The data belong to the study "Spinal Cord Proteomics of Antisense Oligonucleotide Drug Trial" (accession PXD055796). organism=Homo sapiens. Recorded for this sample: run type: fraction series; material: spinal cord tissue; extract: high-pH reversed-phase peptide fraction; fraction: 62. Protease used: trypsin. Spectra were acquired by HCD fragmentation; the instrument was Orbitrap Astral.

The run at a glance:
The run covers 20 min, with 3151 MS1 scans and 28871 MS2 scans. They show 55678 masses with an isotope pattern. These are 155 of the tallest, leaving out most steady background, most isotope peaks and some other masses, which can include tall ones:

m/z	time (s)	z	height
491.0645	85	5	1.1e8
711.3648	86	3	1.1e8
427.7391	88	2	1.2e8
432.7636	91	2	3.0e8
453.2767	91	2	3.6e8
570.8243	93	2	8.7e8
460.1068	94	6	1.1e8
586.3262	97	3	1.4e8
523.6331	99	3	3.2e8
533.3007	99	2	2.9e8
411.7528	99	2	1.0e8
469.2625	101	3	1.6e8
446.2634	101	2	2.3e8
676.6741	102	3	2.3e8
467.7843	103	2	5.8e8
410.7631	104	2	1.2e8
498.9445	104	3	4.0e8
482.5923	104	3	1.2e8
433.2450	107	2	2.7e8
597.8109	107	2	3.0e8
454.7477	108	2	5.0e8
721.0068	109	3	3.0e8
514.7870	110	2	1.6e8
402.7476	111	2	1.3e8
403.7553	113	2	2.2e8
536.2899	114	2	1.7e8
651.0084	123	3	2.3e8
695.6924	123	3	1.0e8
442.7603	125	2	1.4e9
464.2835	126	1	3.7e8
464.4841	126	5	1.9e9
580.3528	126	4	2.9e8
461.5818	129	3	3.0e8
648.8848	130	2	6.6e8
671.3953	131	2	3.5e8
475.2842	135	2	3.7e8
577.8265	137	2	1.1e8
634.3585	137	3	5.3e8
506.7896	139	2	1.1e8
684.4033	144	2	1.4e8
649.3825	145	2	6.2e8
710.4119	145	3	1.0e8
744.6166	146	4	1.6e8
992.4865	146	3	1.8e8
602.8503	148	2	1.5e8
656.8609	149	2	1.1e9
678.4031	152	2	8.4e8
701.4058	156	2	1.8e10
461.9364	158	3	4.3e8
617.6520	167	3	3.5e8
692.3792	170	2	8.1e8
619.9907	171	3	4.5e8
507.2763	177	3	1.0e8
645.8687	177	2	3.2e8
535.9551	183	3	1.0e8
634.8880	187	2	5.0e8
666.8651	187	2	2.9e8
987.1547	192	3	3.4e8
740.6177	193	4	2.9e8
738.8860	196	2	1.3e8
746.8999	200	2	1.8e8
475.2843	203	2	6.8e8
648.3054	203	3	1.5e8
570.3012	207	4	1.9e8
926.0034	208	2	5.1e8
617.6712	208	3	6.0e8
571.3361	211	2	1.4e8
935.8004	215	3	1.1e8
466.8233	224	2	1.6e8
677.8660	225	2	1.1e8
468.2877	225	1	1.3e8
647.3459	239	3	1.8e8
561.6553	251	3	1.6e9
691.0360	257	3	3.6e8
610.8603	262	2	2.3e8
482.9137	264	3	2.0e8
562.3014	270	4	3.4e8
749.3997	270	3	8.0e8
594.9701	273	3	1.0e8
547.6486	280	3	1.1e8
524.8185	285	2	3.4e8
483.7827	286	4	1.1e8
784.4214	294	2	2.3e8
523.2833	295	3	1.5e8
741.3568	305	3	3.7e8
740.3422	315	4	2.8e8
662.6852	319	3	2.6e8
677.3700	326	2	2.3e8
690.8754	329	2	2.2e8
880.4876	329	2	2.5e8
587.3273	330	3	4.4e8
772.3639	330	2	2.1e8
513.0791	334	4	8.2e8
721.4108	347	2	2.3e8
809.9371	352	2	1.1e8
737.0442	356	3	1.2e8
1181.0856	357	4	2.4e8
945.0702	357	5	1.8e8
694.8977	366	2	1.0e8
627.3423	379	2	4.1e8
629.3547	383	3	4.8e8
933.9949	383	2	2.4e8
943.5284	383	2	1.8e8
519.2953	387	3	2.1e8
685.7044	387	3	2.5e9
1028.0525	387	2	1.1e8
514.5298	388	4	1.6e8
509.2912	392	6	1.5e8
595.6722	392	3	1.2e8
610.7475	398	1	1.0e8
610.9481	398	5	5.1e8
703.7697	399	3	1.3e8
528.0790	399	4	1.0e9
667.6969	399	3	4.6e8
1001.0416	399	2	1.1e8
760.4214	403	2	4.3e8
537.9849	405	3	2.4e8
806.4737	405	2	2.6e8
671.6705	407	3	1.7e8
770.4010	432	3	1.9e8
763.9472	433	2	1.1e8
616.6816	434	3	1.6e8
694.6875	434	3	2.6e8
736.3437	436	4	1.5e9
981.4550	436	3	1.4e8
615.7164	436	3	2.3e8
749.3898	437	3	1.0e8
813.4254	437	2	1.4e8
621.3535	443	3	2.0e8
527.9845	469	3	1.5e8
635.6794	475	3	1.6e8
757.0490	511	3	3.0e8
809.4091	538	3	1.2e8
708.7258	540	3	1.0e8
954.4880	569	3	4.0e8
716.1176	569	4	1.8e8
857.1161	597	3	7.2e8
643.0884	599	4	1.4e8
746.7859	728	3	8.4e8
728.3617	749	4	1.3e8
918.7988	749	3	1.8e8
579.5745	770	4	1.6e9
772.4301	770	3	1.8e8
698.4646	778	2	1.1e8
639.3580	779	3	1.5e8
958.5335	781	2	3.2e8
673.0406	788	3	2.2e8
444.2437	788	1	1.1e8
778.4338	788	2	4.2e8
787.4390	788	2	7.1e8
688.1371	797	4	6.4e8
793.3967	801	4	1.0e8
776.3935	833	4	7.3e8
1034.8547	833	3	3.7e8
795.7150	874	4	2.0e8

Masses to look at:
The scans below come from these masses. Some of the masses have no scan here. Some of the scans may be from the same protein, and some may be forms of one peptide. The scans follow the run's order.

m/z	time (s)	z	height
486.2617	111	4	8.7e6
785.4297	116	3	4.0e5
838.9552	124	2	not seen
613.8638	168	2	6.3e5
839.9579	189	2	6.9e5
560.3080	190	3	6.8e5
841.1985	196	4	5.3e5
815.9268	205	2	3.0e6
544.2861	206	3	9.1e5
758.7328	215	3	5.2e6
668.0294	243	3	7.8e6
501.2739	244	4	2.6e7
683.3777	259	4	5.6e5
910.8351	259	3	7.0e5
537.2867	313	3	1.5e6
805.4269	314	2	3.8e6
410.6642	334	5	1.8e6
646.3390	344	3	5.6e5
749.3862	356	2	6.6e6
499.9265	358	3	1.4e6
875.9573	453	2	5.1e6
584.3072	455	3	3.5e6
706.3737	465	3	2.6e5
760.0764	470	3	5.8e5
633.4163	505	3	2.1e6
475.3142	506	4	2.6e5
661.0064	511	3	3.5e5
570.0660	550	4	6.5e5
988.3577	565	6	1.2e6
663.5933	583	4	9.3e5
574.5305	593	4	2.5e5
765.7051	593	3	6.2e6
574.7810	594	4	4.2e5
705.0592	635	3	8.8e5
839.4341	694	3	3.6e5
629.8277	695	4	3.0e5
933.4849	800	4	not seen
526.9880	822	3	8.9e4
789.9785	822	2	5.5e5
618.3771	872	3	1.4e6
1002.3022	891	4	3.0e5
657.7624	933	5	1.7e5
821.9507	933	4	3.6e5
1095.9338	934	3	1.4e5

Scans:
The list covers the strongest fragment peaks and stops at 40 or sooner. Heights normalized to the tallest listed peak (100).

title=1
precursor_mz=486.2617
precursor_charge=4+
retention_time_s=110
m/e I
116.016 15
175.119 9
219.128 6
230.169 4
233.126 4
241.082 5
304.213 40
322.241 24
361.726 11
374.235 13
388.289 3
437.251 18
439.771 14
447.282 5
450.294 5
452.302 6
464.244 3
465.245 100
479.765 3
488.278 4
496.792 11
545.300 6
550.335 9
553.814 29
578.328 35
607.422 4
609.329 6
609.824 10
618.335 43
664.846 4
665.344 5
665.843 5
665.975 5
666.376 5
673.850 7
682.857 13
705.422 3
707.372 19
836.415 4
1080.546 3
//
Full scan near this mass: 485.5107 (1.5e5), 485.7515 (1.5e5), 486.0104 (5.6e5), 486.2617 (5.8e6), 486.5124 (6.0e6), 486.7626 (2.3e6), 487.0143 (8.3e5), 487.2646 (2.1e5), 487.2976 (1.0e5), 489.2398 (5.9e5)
Identified fragments: [(465.245, "b1"), (618.335, "y8++"), (304.213, "y2++"), (578.328, "b2"), (553.814, "y7++"), (707.372, "b3"), (437.251, "a1"), (439.771, "y5++"), (682.857, "y9++"), (361.726, "y3++"), (496.792, "y6++"), (609.824, "y8-NH3++"), (550.335, "a2"), (175.119, "y1"), (673.850, "y9-H2O++"), (545.300, "y7-NH3++"), (609.329, "y8-H2O++"), (836.415, "b4"), (488.278, "y6-NH3++"), (607.422, "y2"), (705.422, "y3-NH3")]
Leading candidate: (tmtpro)-C(cam)LEENNGVDK(tmtpro)R
Probability correct: 80%
Other possibilities: (tmtpro)-C(cam)IEENNGVDK(tmtpro)R (20%)
Mass alone cannot separate the I and L versions.
Source protein: Excitatory amino acid transporter 1 (SLC1A3, P43003) (or a close relative)

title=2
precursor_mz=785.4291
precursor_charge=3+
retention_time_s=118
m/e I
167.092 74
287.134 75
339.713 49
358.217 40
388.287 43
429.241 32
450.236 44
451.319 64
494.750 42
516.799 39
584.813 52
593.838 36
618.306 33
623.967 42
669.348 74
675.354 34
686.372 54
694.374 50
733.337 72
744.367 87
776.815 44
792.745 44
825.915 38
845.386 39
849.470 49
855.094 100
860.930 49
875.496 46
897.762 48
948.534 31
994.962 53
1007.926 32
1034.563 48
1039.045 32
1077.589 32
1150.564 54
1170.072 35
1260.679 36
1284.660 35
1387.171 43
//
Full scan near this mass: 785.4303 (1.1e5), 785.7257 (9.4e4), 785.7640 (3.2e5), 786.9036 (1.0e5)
Identified fragments: [(451.319, "y1"), (849.470, "y5"), (875.496, "b6-H2O"), (1260.679, "b10-H2O")]
Leading candidate: NTSK(tmtpro)GTVTGQVQGPEDK(tmtpro)
Probability correct: 60%
Source protein: Acylphosphatase-2 (ACYP2, P14621), if the peptide is right

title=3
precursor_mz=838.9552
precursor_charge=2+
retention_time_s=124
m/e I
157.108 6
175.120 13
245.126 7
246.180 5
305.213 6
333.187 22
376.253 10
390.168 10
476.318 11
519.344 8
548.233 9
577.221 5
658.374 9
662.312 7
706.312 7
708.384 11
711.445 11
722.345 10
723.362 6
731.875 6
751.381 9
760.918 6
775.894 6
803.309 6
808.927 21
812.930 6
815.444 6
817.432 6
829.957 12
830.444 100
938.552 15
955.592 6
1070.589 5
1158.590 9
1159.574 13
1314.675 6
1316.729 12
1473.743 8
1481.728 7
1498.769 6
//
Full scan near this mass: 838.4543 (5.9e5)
Identified fragments: [(333.187, "y3"), (175.120, "y1"), (711.445, "b4-NH3"), (722.345, "y6"), (390.168, "internal EPY"), (548.233, "internal PYEAS"), (245.126, "y2-NH3"), (1314.675, "y11"), (157.108, "y1-H2O"), (305.213, "whole tag")]
Leading candidate: (tmtpro)-GRPLPEPYEASR via the M+1 peak
Probability correct: 80%
Source protein: Lethal(2) giant larvae protein homolog 1 (LLGL1, Q15334), if the peptide is right

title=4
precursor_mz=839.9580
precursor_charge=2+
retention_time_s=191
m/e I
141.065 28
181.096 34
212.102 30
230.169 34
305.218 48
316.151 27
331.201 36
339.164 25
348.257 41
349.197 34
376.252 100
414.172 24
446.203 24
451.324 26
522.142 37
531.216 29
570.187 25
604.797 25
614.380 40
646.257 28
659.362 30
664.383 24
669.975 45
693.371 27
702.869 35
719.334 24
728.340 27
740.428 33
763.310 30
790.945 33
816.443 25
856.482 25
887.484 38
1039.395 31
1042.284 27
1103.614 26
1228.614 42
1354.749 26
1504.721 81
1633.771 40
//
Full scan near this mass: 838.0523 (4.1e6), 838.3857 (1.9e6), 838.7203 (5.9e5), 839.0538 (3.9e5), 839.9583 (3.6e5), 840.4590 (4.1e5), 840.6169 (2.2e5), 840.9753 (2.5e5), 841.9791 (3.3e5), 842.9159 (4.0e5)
Identified fragments: [(376.252, "b1"), (1228.614, "b9"), (348.257, "a1"), (614.380, "y2"), (887.484, "y5"), (693.371, "b4"), (316.151, "internal SEV"), (451.324, "y1"), (816.443, "y4")]
Leading candidate: (tmtpro)-ATSEVASDYK(tmtpro)
Probability correct: 99%
Source protein: Spectrin beta chain, non-erythrocytic 4 (SPTBN4, Q9H254)

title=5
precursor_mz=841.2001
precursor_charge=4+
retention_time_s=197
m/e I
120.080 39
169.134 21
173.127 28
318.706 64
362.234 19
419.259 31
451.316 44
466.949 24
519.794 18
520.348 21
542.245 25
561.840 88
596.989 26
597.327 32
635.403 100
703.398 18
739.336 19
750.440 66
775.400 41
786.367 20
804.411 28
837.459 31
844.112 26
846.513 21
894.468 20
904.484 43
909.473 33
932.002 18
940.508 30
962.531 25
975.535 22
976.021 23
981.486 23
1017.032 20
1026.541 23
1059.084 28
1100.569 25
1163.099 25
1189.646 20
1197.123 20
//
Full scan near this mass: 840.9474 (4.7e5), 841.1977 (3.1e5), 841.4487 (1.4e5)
Identified fragments: [(635.403, "y3"), (561.840, "b4++"), (451.316, "y1"), (904.484, "b11++"), (837.459, "y5"), (1017.032, "b14-H2O++"), (703.398, "b7++")]
Leading candidate: (tmtpro)-QQEK(tmtpro)PEGAETTAATTNGSLSDPSK(tmtpro) via the M+2 peak
Probability correct: 85%
Source protein: LIM and cysteine-rich domains protein 1 (LMCD1, Q9NZU5)

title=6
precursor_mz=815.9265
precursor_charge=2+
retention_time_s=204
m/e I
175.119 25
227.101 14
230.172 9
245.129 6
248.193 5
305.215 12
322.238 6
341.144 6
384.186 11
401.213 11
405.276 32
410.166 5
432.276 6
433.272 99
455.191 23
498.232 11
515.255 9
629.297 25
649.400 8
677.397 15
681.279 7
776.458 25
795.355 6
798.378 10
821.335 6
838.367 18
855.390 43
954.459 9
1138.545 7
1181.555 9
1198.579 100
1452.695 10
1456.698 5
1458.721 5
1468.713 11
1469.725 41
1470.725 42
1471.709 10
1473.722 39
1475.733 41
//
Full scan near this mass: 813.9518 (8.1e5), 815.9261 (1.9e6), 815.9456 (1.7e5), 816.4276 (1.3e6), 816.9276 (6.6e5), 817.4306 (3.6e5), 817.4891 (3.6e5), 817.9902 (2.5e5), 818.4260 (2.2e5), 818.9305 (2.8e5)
Identified fragments: [(1198.579, "y10"), (433.272, "b1"), (855.390, "y7"), (405.276, "a1"), (776.458, "b4"), (629.297, "y5"), (175.119, "y1"), (838.367, "y7-NH3"), (677.397, "b3"), (227.101, "internal PE"), (305.215, "whole tag"), (401.213, "y3"), (384.186, "y3-NH3"), (498.232, "y4-NH3"), (515.255, "y4"), (954.459, "y8"), (1181.555, "y10-NH3"), (649.400, "a3"), (681.279, "internal PENNPE"), (245.129, "internal PF"), (341.144, "internal PEN")]
Leading candidate: (tmtpro)-QPFVPENNPER
Probability correct: 99%
Source protein: Surfeit locus protein 1 (SURF1, Q15526)

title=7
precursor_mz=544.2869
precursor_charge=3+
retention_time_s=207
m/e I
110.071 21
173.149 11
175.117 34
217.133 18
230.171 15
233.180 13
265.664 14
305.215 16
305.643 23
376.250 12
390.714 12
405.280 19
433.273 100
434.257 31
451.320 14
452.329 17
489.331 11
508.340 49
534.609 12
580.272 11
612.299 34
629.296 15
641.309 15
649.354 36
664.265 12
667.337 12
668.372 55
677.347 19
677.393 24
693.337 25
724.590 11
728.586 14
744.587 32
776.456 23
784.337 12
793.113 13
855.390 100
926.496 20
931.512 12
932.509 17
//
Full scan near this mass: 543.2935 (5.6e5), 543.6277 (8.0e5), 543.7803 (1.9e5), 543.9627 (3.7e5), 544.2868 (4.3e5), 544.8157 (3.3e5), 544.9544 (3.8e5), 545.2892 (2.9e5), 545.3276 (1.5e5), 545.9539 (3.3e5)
Same neutral mass as scan 6, at another charge and at about the same time. Recurring here: scan 6's b1, b3, b4, y1, y5 and y7.
Identified fragments: [(855.390, "y7"), (433.273, "b1"), (175.117, "y1"), (677.393, "b3"), (776.456, "b4"), (405.280, "a1"), (629.296, "y5")]
Leading candidate: (tmtpro)-QPFVPENNPER
Probability correct: 99%
Source protein: Surfeit locus protein 1 (SURF1, Q15526)

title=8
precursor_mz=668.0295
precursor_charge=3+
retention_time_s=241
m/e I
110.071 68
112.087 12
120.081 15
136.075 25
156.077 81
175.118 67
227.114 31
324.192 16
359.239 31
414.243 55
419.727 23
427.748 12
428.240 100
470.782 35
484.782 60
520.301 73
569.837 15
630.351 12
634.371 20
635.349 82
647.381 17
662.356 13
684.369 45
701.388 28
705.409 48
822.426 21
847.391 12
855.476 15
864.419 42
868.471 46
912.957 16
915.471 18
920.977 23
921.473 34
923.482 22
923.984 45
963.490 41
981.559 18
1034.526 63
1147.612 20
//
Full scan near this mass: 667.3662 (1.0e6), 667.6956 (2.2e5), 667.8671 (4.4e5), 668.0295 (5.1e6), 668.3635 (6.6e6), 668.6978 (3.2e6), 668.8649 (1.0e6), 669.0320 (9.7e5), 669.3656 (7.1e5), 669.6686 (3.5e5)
Identified fragments: [(428.240, "b5++"), (635.349, "y5"), (520.301, "b7++"), (110.071, "H immonium"), (175.118, "y1"), (1034.526, "y9"), (484.782, "b6++"), (684.369, "b10++"), (864.419, "y7"), (963.490, "y8"), (359.239, "y3"), (701.388, "b4-NH3"), (419.727, "b5-NH3++"), (822.426, "b12++"), (1147.612, "y10"), (647.381, "b3"), (324.192, "b3++"), (569.837, "b8++"), (120.081, "F immonium"), (855.476, "b5"), (662.356, "prec-NH3+++"), (630.351, "b3-NH3"), (112.087, "R-NH3 immonium"), (847.391, "y7-NH3")]
Leading candidate: (tmtpro)-RGEAHLAVNDFELAR
Probability correct: 99%
Source protein: Peptidyl-prolyl cis-trans isomerase FKBP4 (FKBP4, Q02790)

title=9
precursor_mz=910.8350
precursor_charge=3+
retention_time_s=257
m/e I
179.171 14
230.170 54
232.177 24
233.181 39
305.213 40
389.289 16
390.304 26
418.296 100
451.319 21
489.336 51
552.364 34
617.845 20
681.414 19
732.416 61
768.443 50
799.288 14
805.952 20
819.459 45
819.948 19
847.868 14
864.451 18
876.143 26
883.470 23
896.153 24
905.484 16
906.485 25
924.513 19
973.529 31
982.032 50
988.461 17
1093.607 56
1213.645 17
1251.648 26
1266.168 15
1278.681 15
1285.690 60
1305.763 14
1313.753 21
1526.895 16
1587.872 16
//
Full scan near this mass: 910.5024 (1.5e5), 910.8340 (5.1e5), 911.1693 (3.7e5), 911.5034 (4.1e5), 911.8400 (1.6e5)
Identified fragments: [(418.296, "b1"), (732.416, "b4"), (1093.607, "y7"), (489.336, "b2"), (982.032, "b12++"), (768.443, "y4"), (819.459, "b9++"), (305.213, "whole tag"), (552.364, "y2"), (973.529, "b12-NH3++"), (390.304, "a1"), (883.470, "y5"), (451.319, "y1"), (924.513, "b11++"), (681.414, "y3")]
Leading candidate: (tmtpro)-IAQDNETEK(tmtpro)PIDSETK(tmtpro)
Probability correct: 99%
Source protein: Excitatory amino acid transporter 1 (SLC1A3, P43003)

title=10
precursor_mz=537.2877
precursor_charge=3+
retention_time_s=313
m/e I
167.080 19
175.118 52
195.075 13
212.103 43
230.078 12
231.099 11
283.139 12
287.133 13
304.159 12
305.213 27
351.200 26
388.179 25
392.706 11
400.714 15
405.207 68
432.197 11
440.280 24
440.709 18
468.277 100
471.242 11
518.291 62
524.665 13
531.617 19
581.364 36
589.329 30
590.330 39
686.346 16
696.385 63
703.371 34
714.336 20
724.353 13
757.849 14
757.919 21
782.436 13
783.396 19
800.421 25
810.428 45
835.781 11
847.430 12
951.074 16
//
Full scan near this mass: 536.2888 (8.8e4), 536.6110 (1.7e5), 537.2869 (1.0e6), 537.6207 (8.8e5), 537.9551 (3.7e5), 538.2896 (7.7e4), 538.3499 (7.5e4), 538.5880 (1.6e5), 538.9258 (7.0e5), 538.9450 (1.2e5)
Identified fragments: [(468.277, "b1"), (405.207, "y3"), (696.385, "b3"), (518.291, "y4"), (175.118, "y1"), (810.428, "b4"), (212.103, "internal NP"), (581.364, "b2"), (703.371, "y6"), (589.329, "y5"), (305.213, "whole tag"), (388.179, "y3-NH3"), (800.421, "y7"), (440.280, "a1"), (783.396, "y7-NH3"), (686.346, "y6-NH3"), (400.714, "y7++"), (287.133, "y2-NH3"), (782.436, "a4"), (304.159, "y2"), (283.139, "internal PNA"), (230.078, "internal DN")]
Leading candidate: (tmtpro)-YLDNPNALTER
Probability correct: 99%
Source protein: KN motif and ankyrin repeat domain-containing protein 2 (KANK2, Q63ZY3)

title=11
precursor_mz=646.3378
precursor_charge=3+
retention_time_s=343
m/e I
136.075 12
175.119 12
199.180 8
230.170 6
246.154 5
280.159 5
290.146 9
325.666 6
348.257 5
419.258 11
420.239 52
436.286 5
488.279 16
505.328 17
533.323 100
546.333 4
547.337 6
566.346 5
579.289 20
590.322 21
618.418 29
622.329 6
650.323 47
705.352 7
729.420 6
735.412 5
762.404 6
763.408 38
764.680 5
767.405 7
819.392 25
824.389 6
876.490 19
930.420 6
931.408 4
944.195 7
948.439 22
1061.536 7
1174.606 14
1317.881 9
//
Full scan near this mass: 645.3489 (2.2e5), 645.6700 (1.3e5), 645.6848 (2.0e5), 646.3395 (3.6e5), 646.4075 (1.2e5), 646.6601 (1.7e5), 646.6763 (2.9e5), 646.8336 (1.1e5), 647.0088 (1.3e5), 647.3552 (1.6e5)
Identified fragments: [(650.323, "b3"), (763.408, "b4"), (819.392, "y7"), (948.439, "y8"), (590.322, "y5"), (579.289, "b2"), (876.490, "b5"), (1174.606, "y10"), (175.119, "y1"), (419.258, "b1"), (705.352, "y6"), (930.420, "y8-H2O"), (622.329, "a3"), (735.412, "a4"), (931.408, "y8-NH3")]
Leading candidate: (tmtpro)-NC(cam)AILIENDQSISR
Probability correct: 99%
Source protein: Nibrin (NBN, O60934)

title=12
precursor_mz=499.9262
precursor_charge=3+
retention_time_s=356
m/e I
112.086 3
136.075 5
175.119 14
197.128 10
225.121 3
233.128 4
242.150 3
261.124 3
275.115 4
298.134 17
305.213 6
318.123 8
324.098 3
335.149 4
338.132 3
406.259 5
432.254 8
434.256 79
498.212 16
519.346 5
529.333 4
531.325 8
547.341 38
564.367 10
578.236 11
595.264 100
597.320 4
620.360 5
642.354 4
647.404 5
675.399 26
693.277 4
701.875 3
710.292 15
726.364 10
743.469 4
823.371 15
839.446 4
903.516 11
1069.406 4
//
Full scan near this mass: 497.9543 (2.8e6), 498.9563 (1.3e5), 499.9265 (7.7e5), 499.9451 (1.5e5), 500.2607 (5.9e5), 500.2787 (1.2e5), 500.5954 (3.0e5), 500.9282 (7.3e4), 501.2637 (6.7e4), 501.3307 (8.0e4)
Identified fragments: [(595.264, "y4"), (434.256, "b1"), (547.341, "b2"), (675.399, "b3"), (298.134, "y4++"), (498.212, "y3"), (710.292, "y5"), (823.371, "y6"), (175.119, "y1"), (903.516, "b5"), (578.236, "y4-NH3"), (318.123, "y2-NH3"), (305.213, "whole tag"), (647.404, "a3"), (406.259, "a1"), (136.075, "Y immonium"), (519.346, "a2"), (529.333, "b2-H2O"), (335.149, "y2"), (233.128, "internal PY-CO"), (324.098, "internal YC(cam)"), (261.124, "internal PY"), (112.086, "R-NH3 immonium"), (242.150, "internal IQ")]
Leading candidate: (tmtpro)-EIQLDPYC(cam)R
Probability correct: 99%
Source protein: Stonin-1 (STON1, Q9Y6Q2)

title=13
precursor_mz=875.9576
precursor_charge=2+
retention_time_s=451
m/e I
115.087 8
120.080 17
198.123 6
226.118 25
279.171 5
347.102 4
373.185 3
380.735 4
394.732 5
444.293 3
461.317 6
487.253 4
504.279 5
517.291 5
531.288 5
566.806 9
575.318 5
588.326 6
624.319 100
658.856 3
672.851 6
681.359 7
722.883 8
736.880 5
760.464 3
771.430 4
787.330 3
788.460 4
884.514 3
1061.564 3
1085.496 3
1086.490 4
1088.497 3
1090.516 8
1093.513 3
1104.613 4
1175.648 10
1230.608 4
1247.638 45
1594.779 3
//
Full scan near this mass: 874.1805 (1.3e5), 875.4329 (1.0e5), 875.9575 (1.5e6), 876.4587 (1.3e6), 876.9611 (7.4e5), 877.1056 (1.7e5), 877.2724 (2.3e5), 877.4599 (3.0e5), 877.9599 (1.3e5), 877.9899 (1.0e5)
Identified fragments: [(624.319, "b8++"), (1247.638, "b8"), (226.118, "internal PQ"), (120.080, "F immonium"), (566.806, "b7++"), (461.317, "b1"), (198.123, "internal PQ-CO"), (672.851, "b9++"), (736.880, "b10++"), (531.288, "b6++"), (504.279, "y4"), (279.171, "y2"), (347.102, "internal C(cam)AD"), (771.430, "b4-NH3"), (1230.608, "b8-NH3"), (788.460, "b4"), (487.253, "y4-NH3"), (373.185, "internal PQF"), (884.514, "b5-NH3"), (1061.564, "b6"), (760.464, "a4")]
Leading candidate: (tmtpro)-RPTEIC(cam)ADPQFI
Probability correct: 99%
Source protein: Calpain-2 catalytic subunit (CAPN2, P17655)

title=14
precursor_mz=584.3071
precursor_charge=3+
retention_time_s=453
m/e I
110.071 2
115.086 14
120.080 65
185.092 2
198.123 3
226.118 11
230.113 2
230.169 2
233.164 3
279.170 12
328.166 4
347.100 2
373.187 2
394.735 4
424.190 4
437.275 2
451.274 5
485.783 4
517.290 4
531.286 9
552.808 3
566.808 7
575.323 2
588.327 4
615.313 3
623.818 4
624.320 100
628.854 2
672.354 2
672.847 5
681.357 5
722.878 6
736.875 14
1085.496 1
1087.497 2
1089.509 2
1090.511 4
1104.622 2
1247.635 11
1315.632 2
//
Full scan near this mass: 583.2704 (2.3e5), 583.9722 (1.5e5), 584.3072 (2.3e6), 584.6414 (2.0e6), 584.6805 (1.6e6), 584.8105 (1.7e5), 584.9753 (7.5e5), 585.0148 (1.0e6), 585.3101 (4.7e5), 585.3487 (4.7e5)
Same neutral mass as scan 13, at another charge and at about the same time. The peaks in common include that scan's b6++, b7++, b8, b8++, b9++, b10++ and y2.
Identified fragments: [(624.320, "b8++"), (120.080, "F immonium"), (736.875, "b10++"), (279.170, "y2"), (226.118, "internal PQ"), (1247.635, "b8"), (531.286, "b6++"), (566.808, "b7++"), (451.274, "b5++"), (672.847, "b9++"), (394.735, "b4++"), (615.313, "b8-H2O++"), (198.123, "internal PQ-CO"), (347.100, "internal C(cam)AD"), (373.187, "internal PQF")]
Leading candidate: (tmtpro)-RPTEIC(cam)ADPQFI
Probability correct: 99%
Source protein: Calpain-2 catalytic subunit (CAPN2, P17655)

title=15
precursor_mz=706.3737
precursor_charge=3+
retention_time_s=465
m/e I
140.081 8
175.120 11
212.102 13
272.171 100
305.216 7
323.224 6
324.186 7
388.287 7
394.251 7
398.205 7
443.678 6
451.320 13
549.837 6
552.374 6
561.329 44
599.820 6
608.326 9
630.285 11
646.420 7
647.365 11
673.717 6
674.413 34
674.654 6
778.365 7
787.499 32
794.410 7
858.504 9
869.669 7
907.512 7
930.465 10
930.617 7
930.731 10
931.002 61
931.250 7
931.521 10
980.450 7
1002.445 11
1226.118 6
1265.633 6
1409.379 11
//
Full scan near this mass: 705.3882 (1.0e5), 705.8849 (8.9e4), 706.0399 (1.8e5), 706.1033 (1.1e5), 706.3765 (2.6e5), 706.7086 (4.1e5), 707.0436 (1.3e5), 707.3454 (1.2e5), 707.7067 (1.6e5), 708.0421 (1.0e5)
Identified fragments: [(272.171, "y2"), (561.329, "b3"), (674.413, "b4"), (787.499, "b5"), (175.120, "y1"), (1002.445, "y9"), (630.285, "y5"), (305.216, "whole tag"), (646.420, "a4")]
Leading candidate: (tmtpro)-AGQLIQTVSAVDQDDPR
Probability correct: 90%
Source protein: Cadherin-20 (CDH20, Q9HBT6)

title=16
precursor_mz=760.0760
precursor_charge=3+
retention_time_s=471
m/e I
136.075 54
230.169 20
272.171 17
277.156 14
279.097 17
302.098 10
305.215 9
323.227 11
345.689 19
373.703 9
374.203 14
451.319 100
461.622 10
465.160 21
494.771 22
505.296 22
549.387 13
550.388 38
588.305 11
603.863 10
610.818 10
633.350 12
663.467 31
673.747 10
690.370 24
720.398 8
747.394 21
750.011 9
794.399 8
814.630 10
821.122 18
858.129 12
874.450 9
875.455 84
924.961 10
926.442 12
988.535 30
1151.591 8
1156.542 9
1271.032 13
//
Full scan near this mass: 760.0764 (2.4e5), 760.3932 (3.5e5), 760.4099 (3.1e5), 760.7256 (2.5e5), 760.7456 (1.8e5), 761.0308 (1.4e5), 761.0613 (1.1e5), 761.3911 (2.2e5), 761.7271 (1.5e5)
Identified fragments: [(451.319, "y1"), (875.455, "b6"), (136.075, "Y immonium"), (550.388, "y2"), (663.467, "y3"), (988.535, "b7"), (690.370, "b4"), (505.296, "b2"), (747.394, "b5"), (465.160, "internal YDEG"), (279.097, "internal YD"), (277.156, "internal IY"), (633.350, "b3"), (302.098, "internal DEG"), (305.215, "whole tag"), (1151.591, "b8")]
Leading candidate: (tmtpro)-AEQGGQIYDEGYLVK(tmtpro)
Probability correct: 99%
Source protein: Alanine--tRNA ligase, cytoplasmic (AARS1, P49588)

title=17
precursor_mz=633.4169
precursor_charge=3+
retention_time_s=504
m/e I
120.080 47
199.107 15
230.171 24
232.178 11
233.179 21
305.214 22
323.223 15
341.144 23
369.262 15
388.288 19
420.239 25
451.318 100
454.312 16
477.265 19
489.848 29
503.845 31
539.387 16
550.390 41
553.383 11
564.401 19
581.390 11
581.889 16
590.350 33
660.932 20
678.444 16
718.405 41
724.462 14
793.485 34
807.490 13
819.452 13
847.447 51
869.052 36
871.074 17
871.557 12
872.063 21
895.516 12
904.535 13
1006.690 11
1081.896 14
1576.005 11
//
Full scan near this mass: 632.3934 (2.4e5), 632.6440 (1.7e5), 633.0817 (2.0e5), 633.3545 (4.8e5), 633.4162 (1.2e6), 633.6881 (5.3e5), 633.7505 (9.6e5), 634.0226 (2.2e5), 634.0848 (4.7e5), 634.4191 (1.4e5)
Identified fragments: [(451.318, "y1"), (550.390, "y2"), (793.485, "y4"), (503.845, "b4++"), (305.214, "whole tag"), (581.889, "b6++"), (454.312, "b3++"), (369.262, "b1++"), (724.462, "b8++"), (1006.690, "b4"), (553.383, "b5++")]
Leading candidate: (tmtpro)-K(tmtpro)IGVVGWVK(tmtpro)
Probability correct: 99%
Source protein: Acylphosphatase-2 (ACYP2, P14621)

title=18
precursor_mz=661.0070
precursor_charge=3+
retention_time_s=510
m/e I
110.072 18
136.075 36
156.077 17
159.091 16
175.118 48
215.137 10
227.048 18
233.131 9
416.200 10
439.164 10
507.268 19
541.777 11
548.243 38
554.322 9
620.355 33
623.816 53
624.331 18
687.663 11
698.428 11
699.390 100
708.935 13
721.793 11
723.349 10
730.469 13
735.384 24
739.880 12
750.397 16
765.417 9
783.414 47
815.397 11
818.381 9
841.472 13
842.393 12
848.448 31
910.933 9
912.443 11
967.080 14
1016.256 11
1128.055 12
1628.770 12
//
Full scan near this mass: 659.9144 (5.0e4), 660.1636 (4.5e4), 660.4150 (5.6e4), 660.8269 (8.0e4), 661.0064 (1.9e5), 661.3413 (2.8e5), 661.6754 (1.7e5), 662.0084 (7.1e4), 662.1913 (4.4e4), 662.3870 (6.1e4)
Identified fragments: [(699.390, "y6"), (623.816, "y10++"), (175.118, "y1"), (548.243, "internal DFRE"), (620.355, "b3"), (735.384, "b4"), (159.091, "W immonium"), (739.880, "b10++"), (541.777, "y9-NH3++")]
Leading candidate: (tmtpro)-LSDDFREDPVAWAR
Probability correct: 65%
Source protein: Sushi domain-containing protein 2 (SUSD2, Q9UGT4), if the peptide is right

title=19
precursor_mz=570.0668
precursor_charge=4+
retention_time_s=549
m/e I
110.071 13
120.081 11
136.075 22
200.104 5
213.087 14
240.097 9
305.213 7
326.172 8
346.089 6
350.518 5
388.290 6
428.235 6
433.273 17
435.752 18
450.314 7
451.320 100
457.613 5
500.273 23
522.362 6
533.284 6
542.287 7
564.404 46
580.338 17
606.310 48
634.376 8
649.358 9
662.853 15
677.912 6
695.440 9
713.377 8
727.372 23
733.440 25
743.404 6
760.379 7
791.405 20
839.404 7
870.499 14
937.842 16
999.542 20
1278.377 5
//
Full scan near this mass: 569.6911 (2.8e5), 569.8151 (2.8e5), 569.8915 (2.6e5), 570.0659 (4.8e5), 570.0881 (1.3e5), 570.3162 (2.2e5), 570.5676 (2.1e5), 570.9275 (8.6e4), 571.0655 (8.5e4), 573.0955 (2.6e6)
Identified fragments: [(451.320, "y1"), (606.310, "b8++"), (564.404, "y2"), (733.440, "b4"), (500.273, "b6++"), (727.372, "b10++"), (791.405, "b11++"), (999.542, "b6"), (435.752, "b5++"), (662.853, "b9++"), (213.087, "internal PD"), (870.499, "b5"), (110.071, "H immonium"), (695.440, "y3"), (326.172, "internal PDI"), (634.376, "b3"), (305.213, "whole tag")]
Leading candidate: (tmtpro)-TEVVHEPDIEQMLK(tmtpro) via the M+1 peak
Probability correct: 99%
Source protein: Stonin-1 (STON1, Q9Y6Q2)

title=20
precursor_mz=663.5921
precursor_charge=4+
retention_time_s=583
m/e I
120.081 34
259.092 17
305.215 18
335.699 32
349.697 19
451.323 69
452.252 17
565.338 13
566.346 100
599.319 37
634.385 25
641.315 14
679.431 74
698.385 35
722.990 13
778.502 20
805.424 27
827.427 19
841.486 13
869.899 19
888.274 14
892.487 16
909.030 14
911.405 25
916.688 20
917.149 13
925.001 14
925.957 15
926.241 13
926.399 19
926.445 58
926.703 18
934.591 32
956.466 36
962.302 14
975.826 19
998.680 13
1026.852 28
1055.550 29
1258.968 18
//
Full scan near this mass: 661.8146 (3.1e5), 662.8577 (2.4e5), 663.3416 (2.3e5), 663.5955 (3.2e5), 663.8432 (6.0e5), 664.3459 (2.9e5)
Identified fragments: [(566.346, "y2"), (679.431, "y3"), (451.323, "y1"), (599.319, "b2"), (956.466, "b5"), (698.385, "b3"), (120.081, "F immonium"), (934.591, "y6"), (1055.550, "b6"), (634.385, "b3-CH4SO"), (778.502, "y4"), (827.427, "b4"), (305.215, "whole tag"), (259.092, "internal EE"), (452.252, "b1")]
Leading candidate: (tmtpro)-M(ox)FVEEVSTGQEC(cam)GVVLDK(tmtpro)
Probability correct: 99%
Source protein: Alanine--tRNA ligase, cytoplasmic (AARS1, P49588)

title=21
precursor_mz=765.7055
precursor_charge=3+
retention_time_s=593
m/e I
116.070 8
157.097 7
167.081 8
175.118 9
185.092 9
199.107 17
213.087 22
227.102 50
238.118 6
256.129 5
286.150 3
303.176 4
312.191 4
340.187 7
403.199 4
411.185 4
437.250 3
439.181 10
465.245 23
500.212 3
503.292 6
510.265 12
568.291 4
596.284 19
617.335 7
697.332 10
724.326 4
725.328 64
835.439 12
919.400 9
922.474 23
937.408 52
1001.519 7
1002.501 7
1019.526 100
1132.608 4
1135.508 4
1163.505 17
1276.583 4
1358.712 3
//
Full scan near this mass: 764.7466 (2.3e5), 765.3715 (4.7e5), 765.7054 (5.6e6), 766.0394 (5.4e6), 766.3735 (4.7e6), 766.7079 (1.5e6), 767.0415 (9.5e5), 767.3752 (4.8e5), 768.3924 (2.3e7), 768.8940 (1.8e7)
Identified fragments: [(1019.526, "y9"), (725.328, "b3"), (937.408, "b5"), (227.102, "internal EP"), (922.474, "y8"), (465.245, "b1"), (213.087, "internal PD"), (596.284, "b2"), (1163.505, "b7"), (199.107, "internal EP-CO"), (835.439, "y7"), (510.265, "y9++"), (697.332, "a3"), (439.181, "internal EPDP"), (919.400, "b5-H2O"), (175.118, "y1"), (185.092, "internal PS"), (167.081, "internal PS-H2O"), (1001.519, "y9-H2O"), (340.187, "internal PEI"), (1002.501, "y9-NH3"), (617.335, "y5"), (157.097, "internal PS-CO"), (238.118, "internal PSA-H2O"), (503.292, "y4"), (256.129, "internal PSA"), (1132.608, "y10"), (303.176, "y2"), (1135.508, "a7"), (1276.583, "b8"), (568.291, "a2"), (403.199, "internal PSAF"), (437.250, "a1"), (286.150, "y2-NH3"), (1358.712, "y12")]
Leading candidate: (tmtpro)-C(cam)MEPDPEIPSAFNSLQR
Probability correct: 99%
Source protein: ADP-ribosylhydrolase ARH3 (ADPRS, Q9NX46)

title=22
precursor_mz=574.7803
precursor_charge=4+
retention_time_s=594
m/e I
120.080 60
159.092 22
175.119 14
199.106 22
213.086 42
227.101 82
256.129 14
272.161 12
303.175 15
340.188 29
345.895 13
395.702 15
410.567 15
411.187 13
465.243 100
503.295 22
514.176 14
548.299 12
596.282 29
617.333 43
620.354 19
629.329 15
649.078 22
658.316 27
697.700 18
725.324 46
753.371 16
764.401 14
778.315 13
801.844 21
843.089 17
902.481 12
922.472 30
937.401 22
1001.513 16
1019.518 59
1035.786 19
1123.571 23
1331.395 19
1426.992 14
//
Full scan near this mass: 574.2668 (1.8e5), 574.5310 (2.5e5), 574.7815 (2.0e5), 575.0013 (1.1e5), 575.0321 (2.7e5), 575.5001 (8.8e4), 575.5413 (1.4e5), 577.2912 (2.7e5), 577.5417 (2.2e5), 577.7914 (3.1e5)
Identified fragments: [(465.243, "b1"), (227.101, "internal EP"), (120.080, "F immonium"), (1019.518, "y9"), (725.324, "b3"), (617.333, "y5"), (213.086, "internal PD"), (922.472, "y8"), (596.282, "b2"), (199.106, "internal EP-CO"), (937.401, "b5"), (503.295, "y4"), (1001.513, "y9-H2O"), (303.175, "y2"), (175.119, "y1"), (256.129, "internal PSA"), (764.401, "y6")]
Leading candidate: (tmtpro)-C(cam)MEPDPEIPSAFNSLQR via the M+1 peak
Probability correct: 99%
Source protein: ADP-ribosylhydrolase ARH3 (ADPRS, Q9NX46)

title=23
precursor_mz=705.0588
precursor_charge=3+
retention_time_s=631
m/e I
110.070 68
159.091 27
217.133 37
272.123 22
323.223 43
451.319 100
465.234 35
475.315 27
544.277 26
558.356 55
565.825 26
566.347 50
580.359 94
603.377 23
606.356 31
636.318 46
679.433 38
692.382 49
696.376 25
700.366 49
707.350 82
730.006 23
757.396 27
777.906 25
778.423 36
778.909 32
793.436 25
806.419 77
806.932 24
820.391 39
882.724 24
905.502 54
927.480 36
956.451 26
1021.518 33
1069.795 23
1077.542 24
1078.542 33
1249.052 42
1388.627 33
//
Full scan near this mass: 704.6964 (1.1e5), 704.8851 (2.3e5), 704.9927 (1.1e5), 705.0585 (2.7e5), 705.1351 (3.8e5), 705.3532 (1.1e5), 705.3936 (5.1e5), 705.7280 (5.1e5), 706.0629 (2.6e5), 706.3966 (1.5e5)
Identified fragments: [(451.319, "y1"), (580.359, "y2"), (707.350, "b4"), (806.419, "b5"), (905.502, "b6"), (636.318, "b3"), (679.433, "y3"), (778.423, "a5"), (1077.542, "b8"), (272.123, "internal VDG")]
Leading candidate: (tmtpro)-SEN(deam)AVVDGPFLVEK(tmtpro)
Probability correct: 95%
Source protein: NHL repeat-containing protein 2 (NHLRC2, Q8NBF2)

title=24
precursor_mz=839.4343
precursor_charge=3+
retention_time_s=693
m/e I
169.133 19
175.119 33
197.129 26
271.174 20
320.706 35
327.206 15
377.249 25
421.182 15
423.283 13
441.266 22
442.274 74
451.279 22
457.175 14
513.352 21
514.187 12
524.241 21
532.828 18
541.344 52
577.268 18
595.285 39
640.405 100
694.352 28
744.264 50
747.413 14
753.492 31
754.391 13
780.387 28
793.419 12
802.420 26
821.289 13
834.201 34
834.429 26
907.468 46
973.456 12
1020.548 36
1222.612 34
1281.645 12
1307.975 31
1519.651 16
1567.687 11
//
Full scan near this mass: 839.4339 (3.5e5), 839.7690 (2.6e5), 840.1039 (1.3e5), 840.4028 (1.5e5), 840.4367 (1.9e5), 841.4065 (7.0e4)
Identified fragments: [(640.405, "b3"), (442.274, "b1"), (541.344, "b2"), (907.468, "y8"), (595.285, "y5"), (1020.548, "y9"), (320.706, "b3++"), (1222.612, "y11"), (175.119, "y1"), (753.492, "b4"), (694.352, "y6"), (197.129, "internal PV"), (377.249, "b4++"), (524.241, "y4"), (513.352, "a2"), (271.174, "b2++"), (169.133, "internal PV-CO"), (577.268, "y5-H2O"), (532.828, "b7++"), (793.419, "y7"), (1567.687, "y14")]
Leading candidate: (tmtpro)-HVVLPVDDDSDLNVVASFDR
Probability correct: 99%
Source protein: Retinoblastoma-binding protein 5 (RBBP5, Q15291)

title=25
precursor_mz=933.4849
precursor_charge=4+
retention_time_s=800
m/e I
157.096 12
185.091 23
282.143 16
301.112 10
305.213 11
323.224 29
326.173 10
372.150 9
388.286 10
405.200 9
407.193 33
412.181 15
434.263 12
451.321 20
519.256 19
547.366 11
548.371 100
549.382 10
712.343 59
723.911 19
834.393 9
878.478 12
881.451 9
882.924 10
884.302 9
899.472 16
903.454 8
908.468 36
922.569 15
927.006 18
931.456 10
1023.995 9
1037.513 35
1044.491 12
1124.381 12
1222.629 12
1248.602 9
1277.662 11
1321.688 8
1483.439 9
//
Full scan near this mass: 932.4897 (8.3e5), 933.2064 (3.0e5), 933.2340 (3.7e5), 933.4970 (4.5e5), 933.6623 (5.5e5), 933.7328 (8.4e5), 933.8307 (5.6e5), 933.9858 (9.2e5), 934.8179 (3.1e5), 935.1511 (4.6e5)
Identified fragments: [(548.371, "y2"), (712.343, "b3"), (908.468, "b5"), (1037.513, "b6"), (407.193, "internal PPPD"), (451.321, "y1"), (723.911, "y10++"), (927.006, "y14++"), (922.569, "y5"), (412.181, "internal PGEQ"), (434.263, "b1"), (878.478, "y13++"), (305.213, "whole tag"), (882.924, "b13++"), (326.173, "internal PVE"), (301.112, "internal GQD"), (372.150, "internal GQDA")]
Leading candidate: (tmtpro)-EYDPVEARQ(deam)GQDAIPPPDPGEQIFNLPK(tmtpro) via the M+1 peak
Probability correct: 45%
Other possibilities: (tmtpro)-EYDPVEARQGQ(deam)DAIPPPDPGEQIFNLPK(tmtpro) via the M+1 peak (45%)
Source protein: Microtubule-associated protein RP/EB family member 2 (MAPRE2, Q15555)

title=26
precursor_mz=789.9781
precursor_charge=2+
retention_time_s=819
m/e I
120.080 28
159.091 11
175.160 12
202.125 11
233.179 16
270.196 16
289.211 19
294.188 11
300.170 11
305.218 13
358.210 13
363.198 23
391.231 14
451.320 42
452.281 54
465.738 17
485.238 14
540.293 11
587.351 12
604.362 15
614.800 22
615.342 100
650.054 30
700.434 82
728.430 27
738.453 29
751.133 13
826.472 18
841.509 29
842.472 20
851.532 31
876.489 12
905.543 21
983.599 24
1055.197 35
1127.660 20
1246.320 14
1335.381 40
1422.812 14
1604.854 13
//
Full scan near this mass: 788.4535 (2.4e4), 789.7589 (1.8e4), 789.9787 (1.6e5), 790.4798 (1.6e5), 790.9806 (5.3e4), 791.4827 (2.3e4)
Identified fragments: [(615.342, "b2"), (700.434, "a3"), (452.281, "b1"), (451.320, "y1"), (851.532, "y4"), (738.453, "y3"), (841.509, "b4"), (120.080, "F immonium"), (728.430, "b3"), (1127.660, "y6"), (587.351, "a2"), (300.170, "internal LW"), (159.091, "W immonium")]
Leading candidate: (tmtpro)-FYILWTK(tmtpro)
Probability correct: 95%
Source protein: Calpain-2 catalytic subunit (CAPN2, P17655)

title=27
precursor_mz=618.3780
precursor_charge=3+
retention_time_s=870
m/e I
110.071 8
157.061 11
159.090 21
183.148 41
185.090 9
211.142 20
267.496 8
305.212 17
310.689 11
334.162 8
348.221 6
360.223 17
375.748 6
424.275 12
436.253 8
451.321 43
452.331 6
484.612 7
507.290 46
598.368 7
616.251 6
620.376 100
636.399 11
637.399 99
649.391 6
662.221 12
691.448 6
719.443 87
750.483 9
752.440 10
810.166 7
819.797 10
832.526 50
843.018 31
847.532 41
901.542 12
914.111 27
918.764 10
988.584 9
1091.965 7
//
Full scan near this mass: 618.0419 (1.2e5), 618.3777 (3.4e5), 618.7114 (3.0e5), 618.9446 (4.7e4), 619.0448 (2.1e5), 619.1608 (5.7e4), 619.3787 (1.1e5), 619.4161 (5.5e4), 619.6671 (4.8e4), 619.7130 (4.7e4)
Identified fragments: [(620.376, "b3"), (637.399, "y2"), (719.443, "b4"), (832.526, "b5"), (507.290, "b2"), (451.321, "y1"), (847.532, "y4"), (183.148, "internal PL-CO"), (159.090, "W immonium"), (211.142, "internal PL"), (305.212, "whole tag"), (901.542, "b6-H2O"), (424.275, "y4++"), (310.689, "y2-NH3++"), (750.483, "y3"), (185.090, "internal SP"), (988.584, "b7-H2O"), (436.253, "b1"), (691.448, "a4"), (375.748, "y3++")]
Leading candidate: (tmtpro)-MALVLSSPLWK(tmtpro)
Probability correct: 99%
Source protein: Zinc finger ZZ-type and EF-hand domain-containing protein 1 (ZZEF1, O43149)

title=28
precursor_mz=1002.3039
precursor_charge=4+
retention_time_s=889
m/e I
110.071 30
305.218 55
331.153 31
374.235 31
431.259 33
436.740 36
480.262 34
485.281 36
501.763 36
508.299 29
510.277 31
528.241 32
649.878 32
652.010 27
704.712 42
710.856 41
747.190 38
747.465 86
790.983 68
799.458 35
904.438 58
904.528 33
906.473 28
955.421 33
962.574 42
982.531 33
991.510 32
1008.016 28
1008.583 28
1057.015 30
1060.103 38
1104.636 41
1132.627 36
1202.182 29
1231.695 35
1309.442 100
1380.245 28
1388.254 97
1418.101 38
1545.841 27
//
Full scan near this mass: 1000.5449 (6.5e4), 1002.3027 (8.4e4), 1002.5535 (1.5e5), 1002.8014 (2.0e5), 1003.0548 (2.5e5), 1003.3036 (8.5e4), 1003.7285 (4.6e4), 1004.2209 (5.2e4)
Identified fragments: [(1388.254, "y19++"), (747.465, "y4"), (790.983, "y9++"), (962.574, "y6"), (1104.636, "a9"), (1060.103, "y13++"), (1132.627, "b9"), (501.763, "b8-NH3++"), (1231.695, "b10"), (982.531, "b22+++"), (431.259, "y5++"), (510.277, "b8++"), (374.235, "y4++"), (906.473, "b7")]
Leading candidate: FNRPFLMIIVPTDTQNIFFMSK(tmtpro)VTNPK(tmtpro)QA
Probability correct: 90%
Source protein: Alpha-1-antichymotrypsin (SERPINA3, P01011)

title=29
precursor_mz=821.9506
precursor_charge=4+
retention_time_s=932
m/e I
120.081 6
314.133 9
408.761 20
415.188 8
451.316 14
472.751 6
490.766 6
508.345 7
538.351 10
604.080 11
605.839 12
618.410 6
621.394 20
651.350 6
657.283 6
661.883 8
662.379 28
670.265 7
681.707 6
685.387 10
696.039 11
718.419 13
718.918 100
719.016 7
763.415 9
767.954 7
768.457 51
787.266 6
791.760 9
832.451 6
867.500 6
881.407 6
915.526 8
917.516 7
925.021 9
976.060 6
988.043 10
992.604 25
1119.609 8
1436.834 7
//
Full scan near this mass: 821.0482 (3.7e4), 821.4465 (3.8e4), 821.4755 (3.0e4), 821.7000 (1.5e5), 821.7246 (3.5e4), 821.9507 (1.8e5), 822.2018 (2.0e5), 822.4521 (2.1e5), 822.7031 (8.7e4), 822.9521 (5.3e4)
Identified fragments: [(718.918, "b9++"), (768.457, "b10++"), (662.379, "b8++"), (451.316, "y1"), (605.839, "b7++"), (685.387, "y3"), (538.351, "y2"), (925.021, "b13++"), (314.133, "internal PTD"), (915.526, "y5-CH4SO"), (1436.834, "b9"), (867.500, "b12++"), (120.081, "F immonium"), (657.283, "internal PTDTQN"), (832.451, "y4")]
Leading candidate: (tmtpro)-FNRPFLMIIVPTDTQNIFFM(ox)SK(tmtpro) via the M+1 peak
Probability correct: 90%
Source protein: Alpha-1-antichymotrypsin (SERPINA3, P01011)

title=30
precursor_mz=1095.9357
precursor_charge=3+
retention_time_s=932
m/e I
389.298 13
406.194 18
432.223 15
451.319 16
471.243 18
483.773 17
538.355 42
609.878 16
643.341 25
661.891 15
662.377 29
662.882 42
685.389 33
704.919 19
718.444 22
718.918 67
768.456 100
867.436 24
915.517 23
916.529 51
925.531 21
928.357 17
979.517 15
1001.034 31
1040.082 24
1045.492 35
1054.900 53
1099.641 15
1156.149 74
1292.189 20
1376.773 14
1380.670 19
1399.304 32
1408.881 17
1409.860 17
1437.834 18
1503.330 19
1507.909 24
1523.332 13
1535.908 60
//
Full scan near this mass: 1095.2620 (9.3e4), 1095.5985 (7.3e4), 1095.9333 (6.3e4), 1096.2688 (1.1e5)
Identified fragments: [(768.456, "b10++"), (718.918, "b9++"), (1535.908, "b10"), (916.529, "y5-CH4SO iso1"), (538.355, "y2"), (662.882, "b8++ iso1"), (685.389, "y3"), (662.377, "b8++"), (1507.909, "a10"), (915.517, "y5-CH4SO"), (483.773, "b5++"), (451.319, "y1"), (979.517, "y5")]
Leading candidate: (tmtpro)-FNRPFLMIIVPTDTQNIFFM(ox)SK(tmtpro) via the M+2 peak
Probability correct: 90%
Source protein: Alpha-1-antichymotrypsin (SERPINA3, P01011)

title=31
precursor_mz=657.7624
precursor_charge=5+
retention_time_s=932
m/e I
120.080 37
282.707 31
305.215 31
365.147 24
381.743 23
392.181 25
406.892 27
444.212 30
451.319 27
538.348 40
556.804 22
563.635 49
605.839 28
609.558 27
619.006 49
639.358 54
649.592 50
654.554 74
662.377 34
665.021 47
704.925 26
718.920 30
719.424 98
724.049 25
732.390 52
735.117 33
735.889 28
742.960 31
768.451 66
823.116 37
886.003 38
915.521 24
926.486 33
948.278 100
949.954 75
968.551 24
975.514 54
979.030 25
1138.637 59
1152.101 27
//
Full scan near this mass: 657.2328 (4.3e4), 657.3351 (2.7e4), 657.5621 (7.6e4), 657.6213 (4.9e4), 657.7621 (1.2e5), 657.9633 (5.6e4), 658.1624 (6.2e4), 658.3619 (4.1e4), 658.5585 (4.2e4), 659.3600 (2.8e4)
Identified fragments: [(719.424, "b9++ iso1"), (768.451, "b10++"), (538.348, "y2"), (120.080, "F immonium"), (662.377, "b8++"), (718.920, "b9++"), (605.839, "b7++"), (451.319, "y1"), (915.521, "y5-CH4SO")]
Leading candidate: (tmtpro)-FNRPFLMIIVPTDTQNIFFM(ox)SK(tmtpro) via the M+1 peak
Probability correct: 80%
Other possibilities: (tmtpro)-FNRPFLMIIVP(ox)TDTQNIFFMSK(tmtpro) via the M+1 peak (5%)
The doubt is over which residue is modified.
Source protein: Alpha-1-antichymotrypsin (SERPINA3, P01011)

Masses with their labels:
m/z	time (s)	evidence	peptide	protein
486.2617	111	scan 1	(tmtpro)-C(cam)LEENNGVDK(tmtpro)R (I or L uncertain)	SLC1A3 (or a close relative)
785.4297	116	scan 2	NTSK(tmtpro)GTVTGQVQGPEDK(tmtpro) (uncertain)	ACYP2, if the peptide is right
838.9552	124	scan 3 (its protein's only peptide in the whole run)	(tmtpro)-GRPLPEPYEASR via the M+1 peak (uncertain)	LLGL1, if the peptide is right (rests on one peptide)
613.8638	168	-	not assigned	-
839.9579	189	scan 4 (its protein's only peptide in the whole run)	(tmtpro)-ATSEVASDYK(tmtpro)	SPTBN4 (rests on one peptide)
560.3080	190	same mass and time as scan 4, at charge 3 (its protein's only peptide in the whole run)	(tmtpro)-ATSEVASDYK(tmtpro)	SPTBN4 (rests on one peptide)
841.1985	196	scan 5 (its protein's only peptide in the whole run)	(tmtpro)-QQEK(tmtpro)PEGAETTAATTNGSLSDPSK(tmtpro) via the M+2 peak	LMCD1 (rests on one peptide)
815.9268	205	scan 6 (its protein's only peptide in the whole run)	(tmtpro)-QPFVPENNPER	SURF1 (rests on one peptide)
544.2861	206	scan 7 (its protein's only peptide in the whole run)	(tmtpro)-QPFVPENNPER	SURF1 (rests on one peptide)
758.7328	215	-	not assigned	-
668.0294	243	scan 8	(tmtpro)-RGEAHLAVNDFELAR	FKBP4
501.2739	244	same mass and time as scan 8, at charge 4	(tmtpro)-RGEAHLAVNDFELAR	FKBP4
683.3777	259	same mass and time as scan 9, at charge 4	(tmtpro)-IAQDNETEK(tmtpro)PIDSETK(tmtpro)	SLC1A3
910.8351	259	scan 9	(tmtpro)-IAQDNETEK(tmtpro)PIDSETK(tmtpro)	SLC1A3
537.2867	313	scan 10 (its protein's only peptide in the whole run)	(tmtpro)-YLDNPNALTER	KANK2 (rests on one peptide)
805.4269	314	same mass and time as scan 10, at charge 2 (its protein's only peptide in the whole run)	(tmtpro)-YLDNPNALTER	KANK2 (rests on one peptide)
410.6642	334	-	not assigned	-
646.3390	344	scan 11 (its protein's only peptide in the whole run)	(tmtpro)-NC(cam)AILIENDQSISR	NBN (rests on one peptide)
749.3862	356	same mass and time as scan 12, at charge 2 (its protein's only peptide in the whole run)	(tmtpro)-EIQLDPYC(cam)R	STON1 (rests on one peptide)
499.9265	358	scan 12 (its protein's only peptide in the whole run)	(tmtpro)-EIQLDPYC(cam)R	STON1 (rests on one peptide)
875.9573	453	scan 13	(tmtpro)-RPTEIC(cam)ADPQFI	CAPN2
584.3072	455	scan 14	(tmtpro)-RPTEIC(cam)ADPQFI	CAPN2
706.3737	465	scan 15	(tmtpro)-AGQLIQTVSAVDQDDPR	CDH20
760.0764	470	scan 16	(tmtpro)-AEQGGQIYDEGYLVK(tmtpro)	AARS1
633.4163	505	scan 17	(tmtpro)-K(tmtpro)IGVVGWVK(tmtpro)	ACYP2
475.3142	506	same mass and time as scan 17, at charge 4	(tmtpro)-K(tmtpro)IGVVGWVK(tmtpro)	ACYP2
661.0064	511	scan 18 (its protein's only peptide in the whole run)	(tmtpro)-LSDDFREDPVAWAR (uncertain)	SUSD2, if the peptide is right (rests on one peptide)
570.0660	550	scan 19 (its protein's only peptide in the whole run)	(tmtpro)-TEVVHEPDIEQMLK(tmtpro) via the M+1 peak	STON1 (rests on one peptide)
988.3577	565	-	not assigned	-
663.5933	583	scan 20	(tmtpro)-M(ox)FVEEVSTGQEC(cam)GVVLDK(tmtpro)	AARS1
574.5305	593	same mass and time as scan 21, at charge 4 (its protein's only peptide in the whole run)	(tmtpro)-C(cam)MEPDPEIPSAFNSLQR	ADPRS (rests on one peptide)
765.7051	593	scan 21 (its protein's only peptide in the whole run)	(tmtpro)-C(cam)MEPDPEIPSAFNSLQR	ADPRS (rests on one peptide)
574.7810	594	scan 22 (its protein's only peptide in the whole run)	(tmtpro)-C(cam)MEPDPEIPSAFNSLQR via the M+1 peak	ADPRS (rests on one peptide)
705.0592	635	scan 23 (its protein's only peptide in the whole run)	(tmtpro)-SEN(deam)AVVDGPFLVEK(tmtpro)	NHLRC2 (rests on one peptide)
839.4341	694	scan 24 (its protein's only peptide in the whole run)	(tmtpro)-HVVLPVDDDSDLNVVASFDR	RBBP5 (rests on one peptide)
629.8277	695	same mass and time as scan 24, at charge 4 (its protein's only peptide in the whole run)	(tmtpro)-HVVLPVDDDSDLNVVASFDR	RBBP5 (rests on one peptide)
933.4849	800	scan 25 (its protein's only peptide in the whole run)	(tmtpro)-EYDPVEARQ(deam)GQDAIPPPDPGEQIFNLPK(tmtpro) via the M+1 peak (uncertain)	MAPRE2 (rests on one peptide)
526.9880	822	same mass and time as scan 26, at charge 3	(tmtpro)-FYILWTK(tmtpro)	CAPN2
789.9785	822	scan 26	(tmtpro)-FYILWTK(tmtpro)	CAPN2
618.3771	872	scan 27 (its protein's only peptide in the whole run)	(tmtpro)-MALVLSSPLWK(tmtpro)	ZZEF1 (rests on one peptide)
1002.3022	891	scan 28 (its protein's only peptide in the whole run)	FNRPFLMIIVPTDTQNIFFMSK(tmtpro)VTNPK(tmtpro)QA	SERPINA3 (rests on one peptide)
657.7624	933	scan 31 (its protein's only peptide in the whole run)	(tmtpro)-FNRPFLMIIVPTDTQNIFFM(ox)SK(tmtpro) via the M+1 peak (site uncertain)	SERPINA3 (rests on one peptide)
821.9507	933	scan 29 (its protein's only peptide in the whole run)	(tmtpro)-FNRPFLMIIVPTDTQNIFFM(ox)SK(tmtpro) via the M+1 peak	SERPINA3 (rests on one peptide)
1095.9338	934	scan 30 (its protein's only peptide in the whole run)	(tmtpro)-FNRPFLMIIVPTDTQNIFFM(ox)SK(tmtpro) via the M+2 peak	SERPINA3 (rests on one peptide)

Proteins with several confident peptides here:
- Scans 1 and 9: 2 peptides of Excitatory amino acid transporter 1 (SLC1A3, P43003). These scans cover residues 375-385 and 526-541 of its 542 residues. 1 of the peptides could also come from a close relative.
- Scans 12 and 19: 2 peptides of Stonin-1 (STON1, Q9Y6Q2). These scans cover residues 321-329 and 364-377 of its 735 residues.
- Scans 13, 14 and 26: 2 peptides of Calpain-2 catalytic subunit (CAPN2, P17655). These scans cover residues 77-88 and 597-603 of its 700 residues.
- Scans 16 and 20: 2 peptides of Alanine--tRNA ligase, cytoplasmic (AARS1, P49588). These scans cover residues 514-531 and 536-550 of its 968 residues.
- Scans 28, 29, 30 and 31: 2 peptides of Alpha-1-antichymotrypsin (SERPINA3, P01011). These scans cover residues 395-423 of its 423 residues.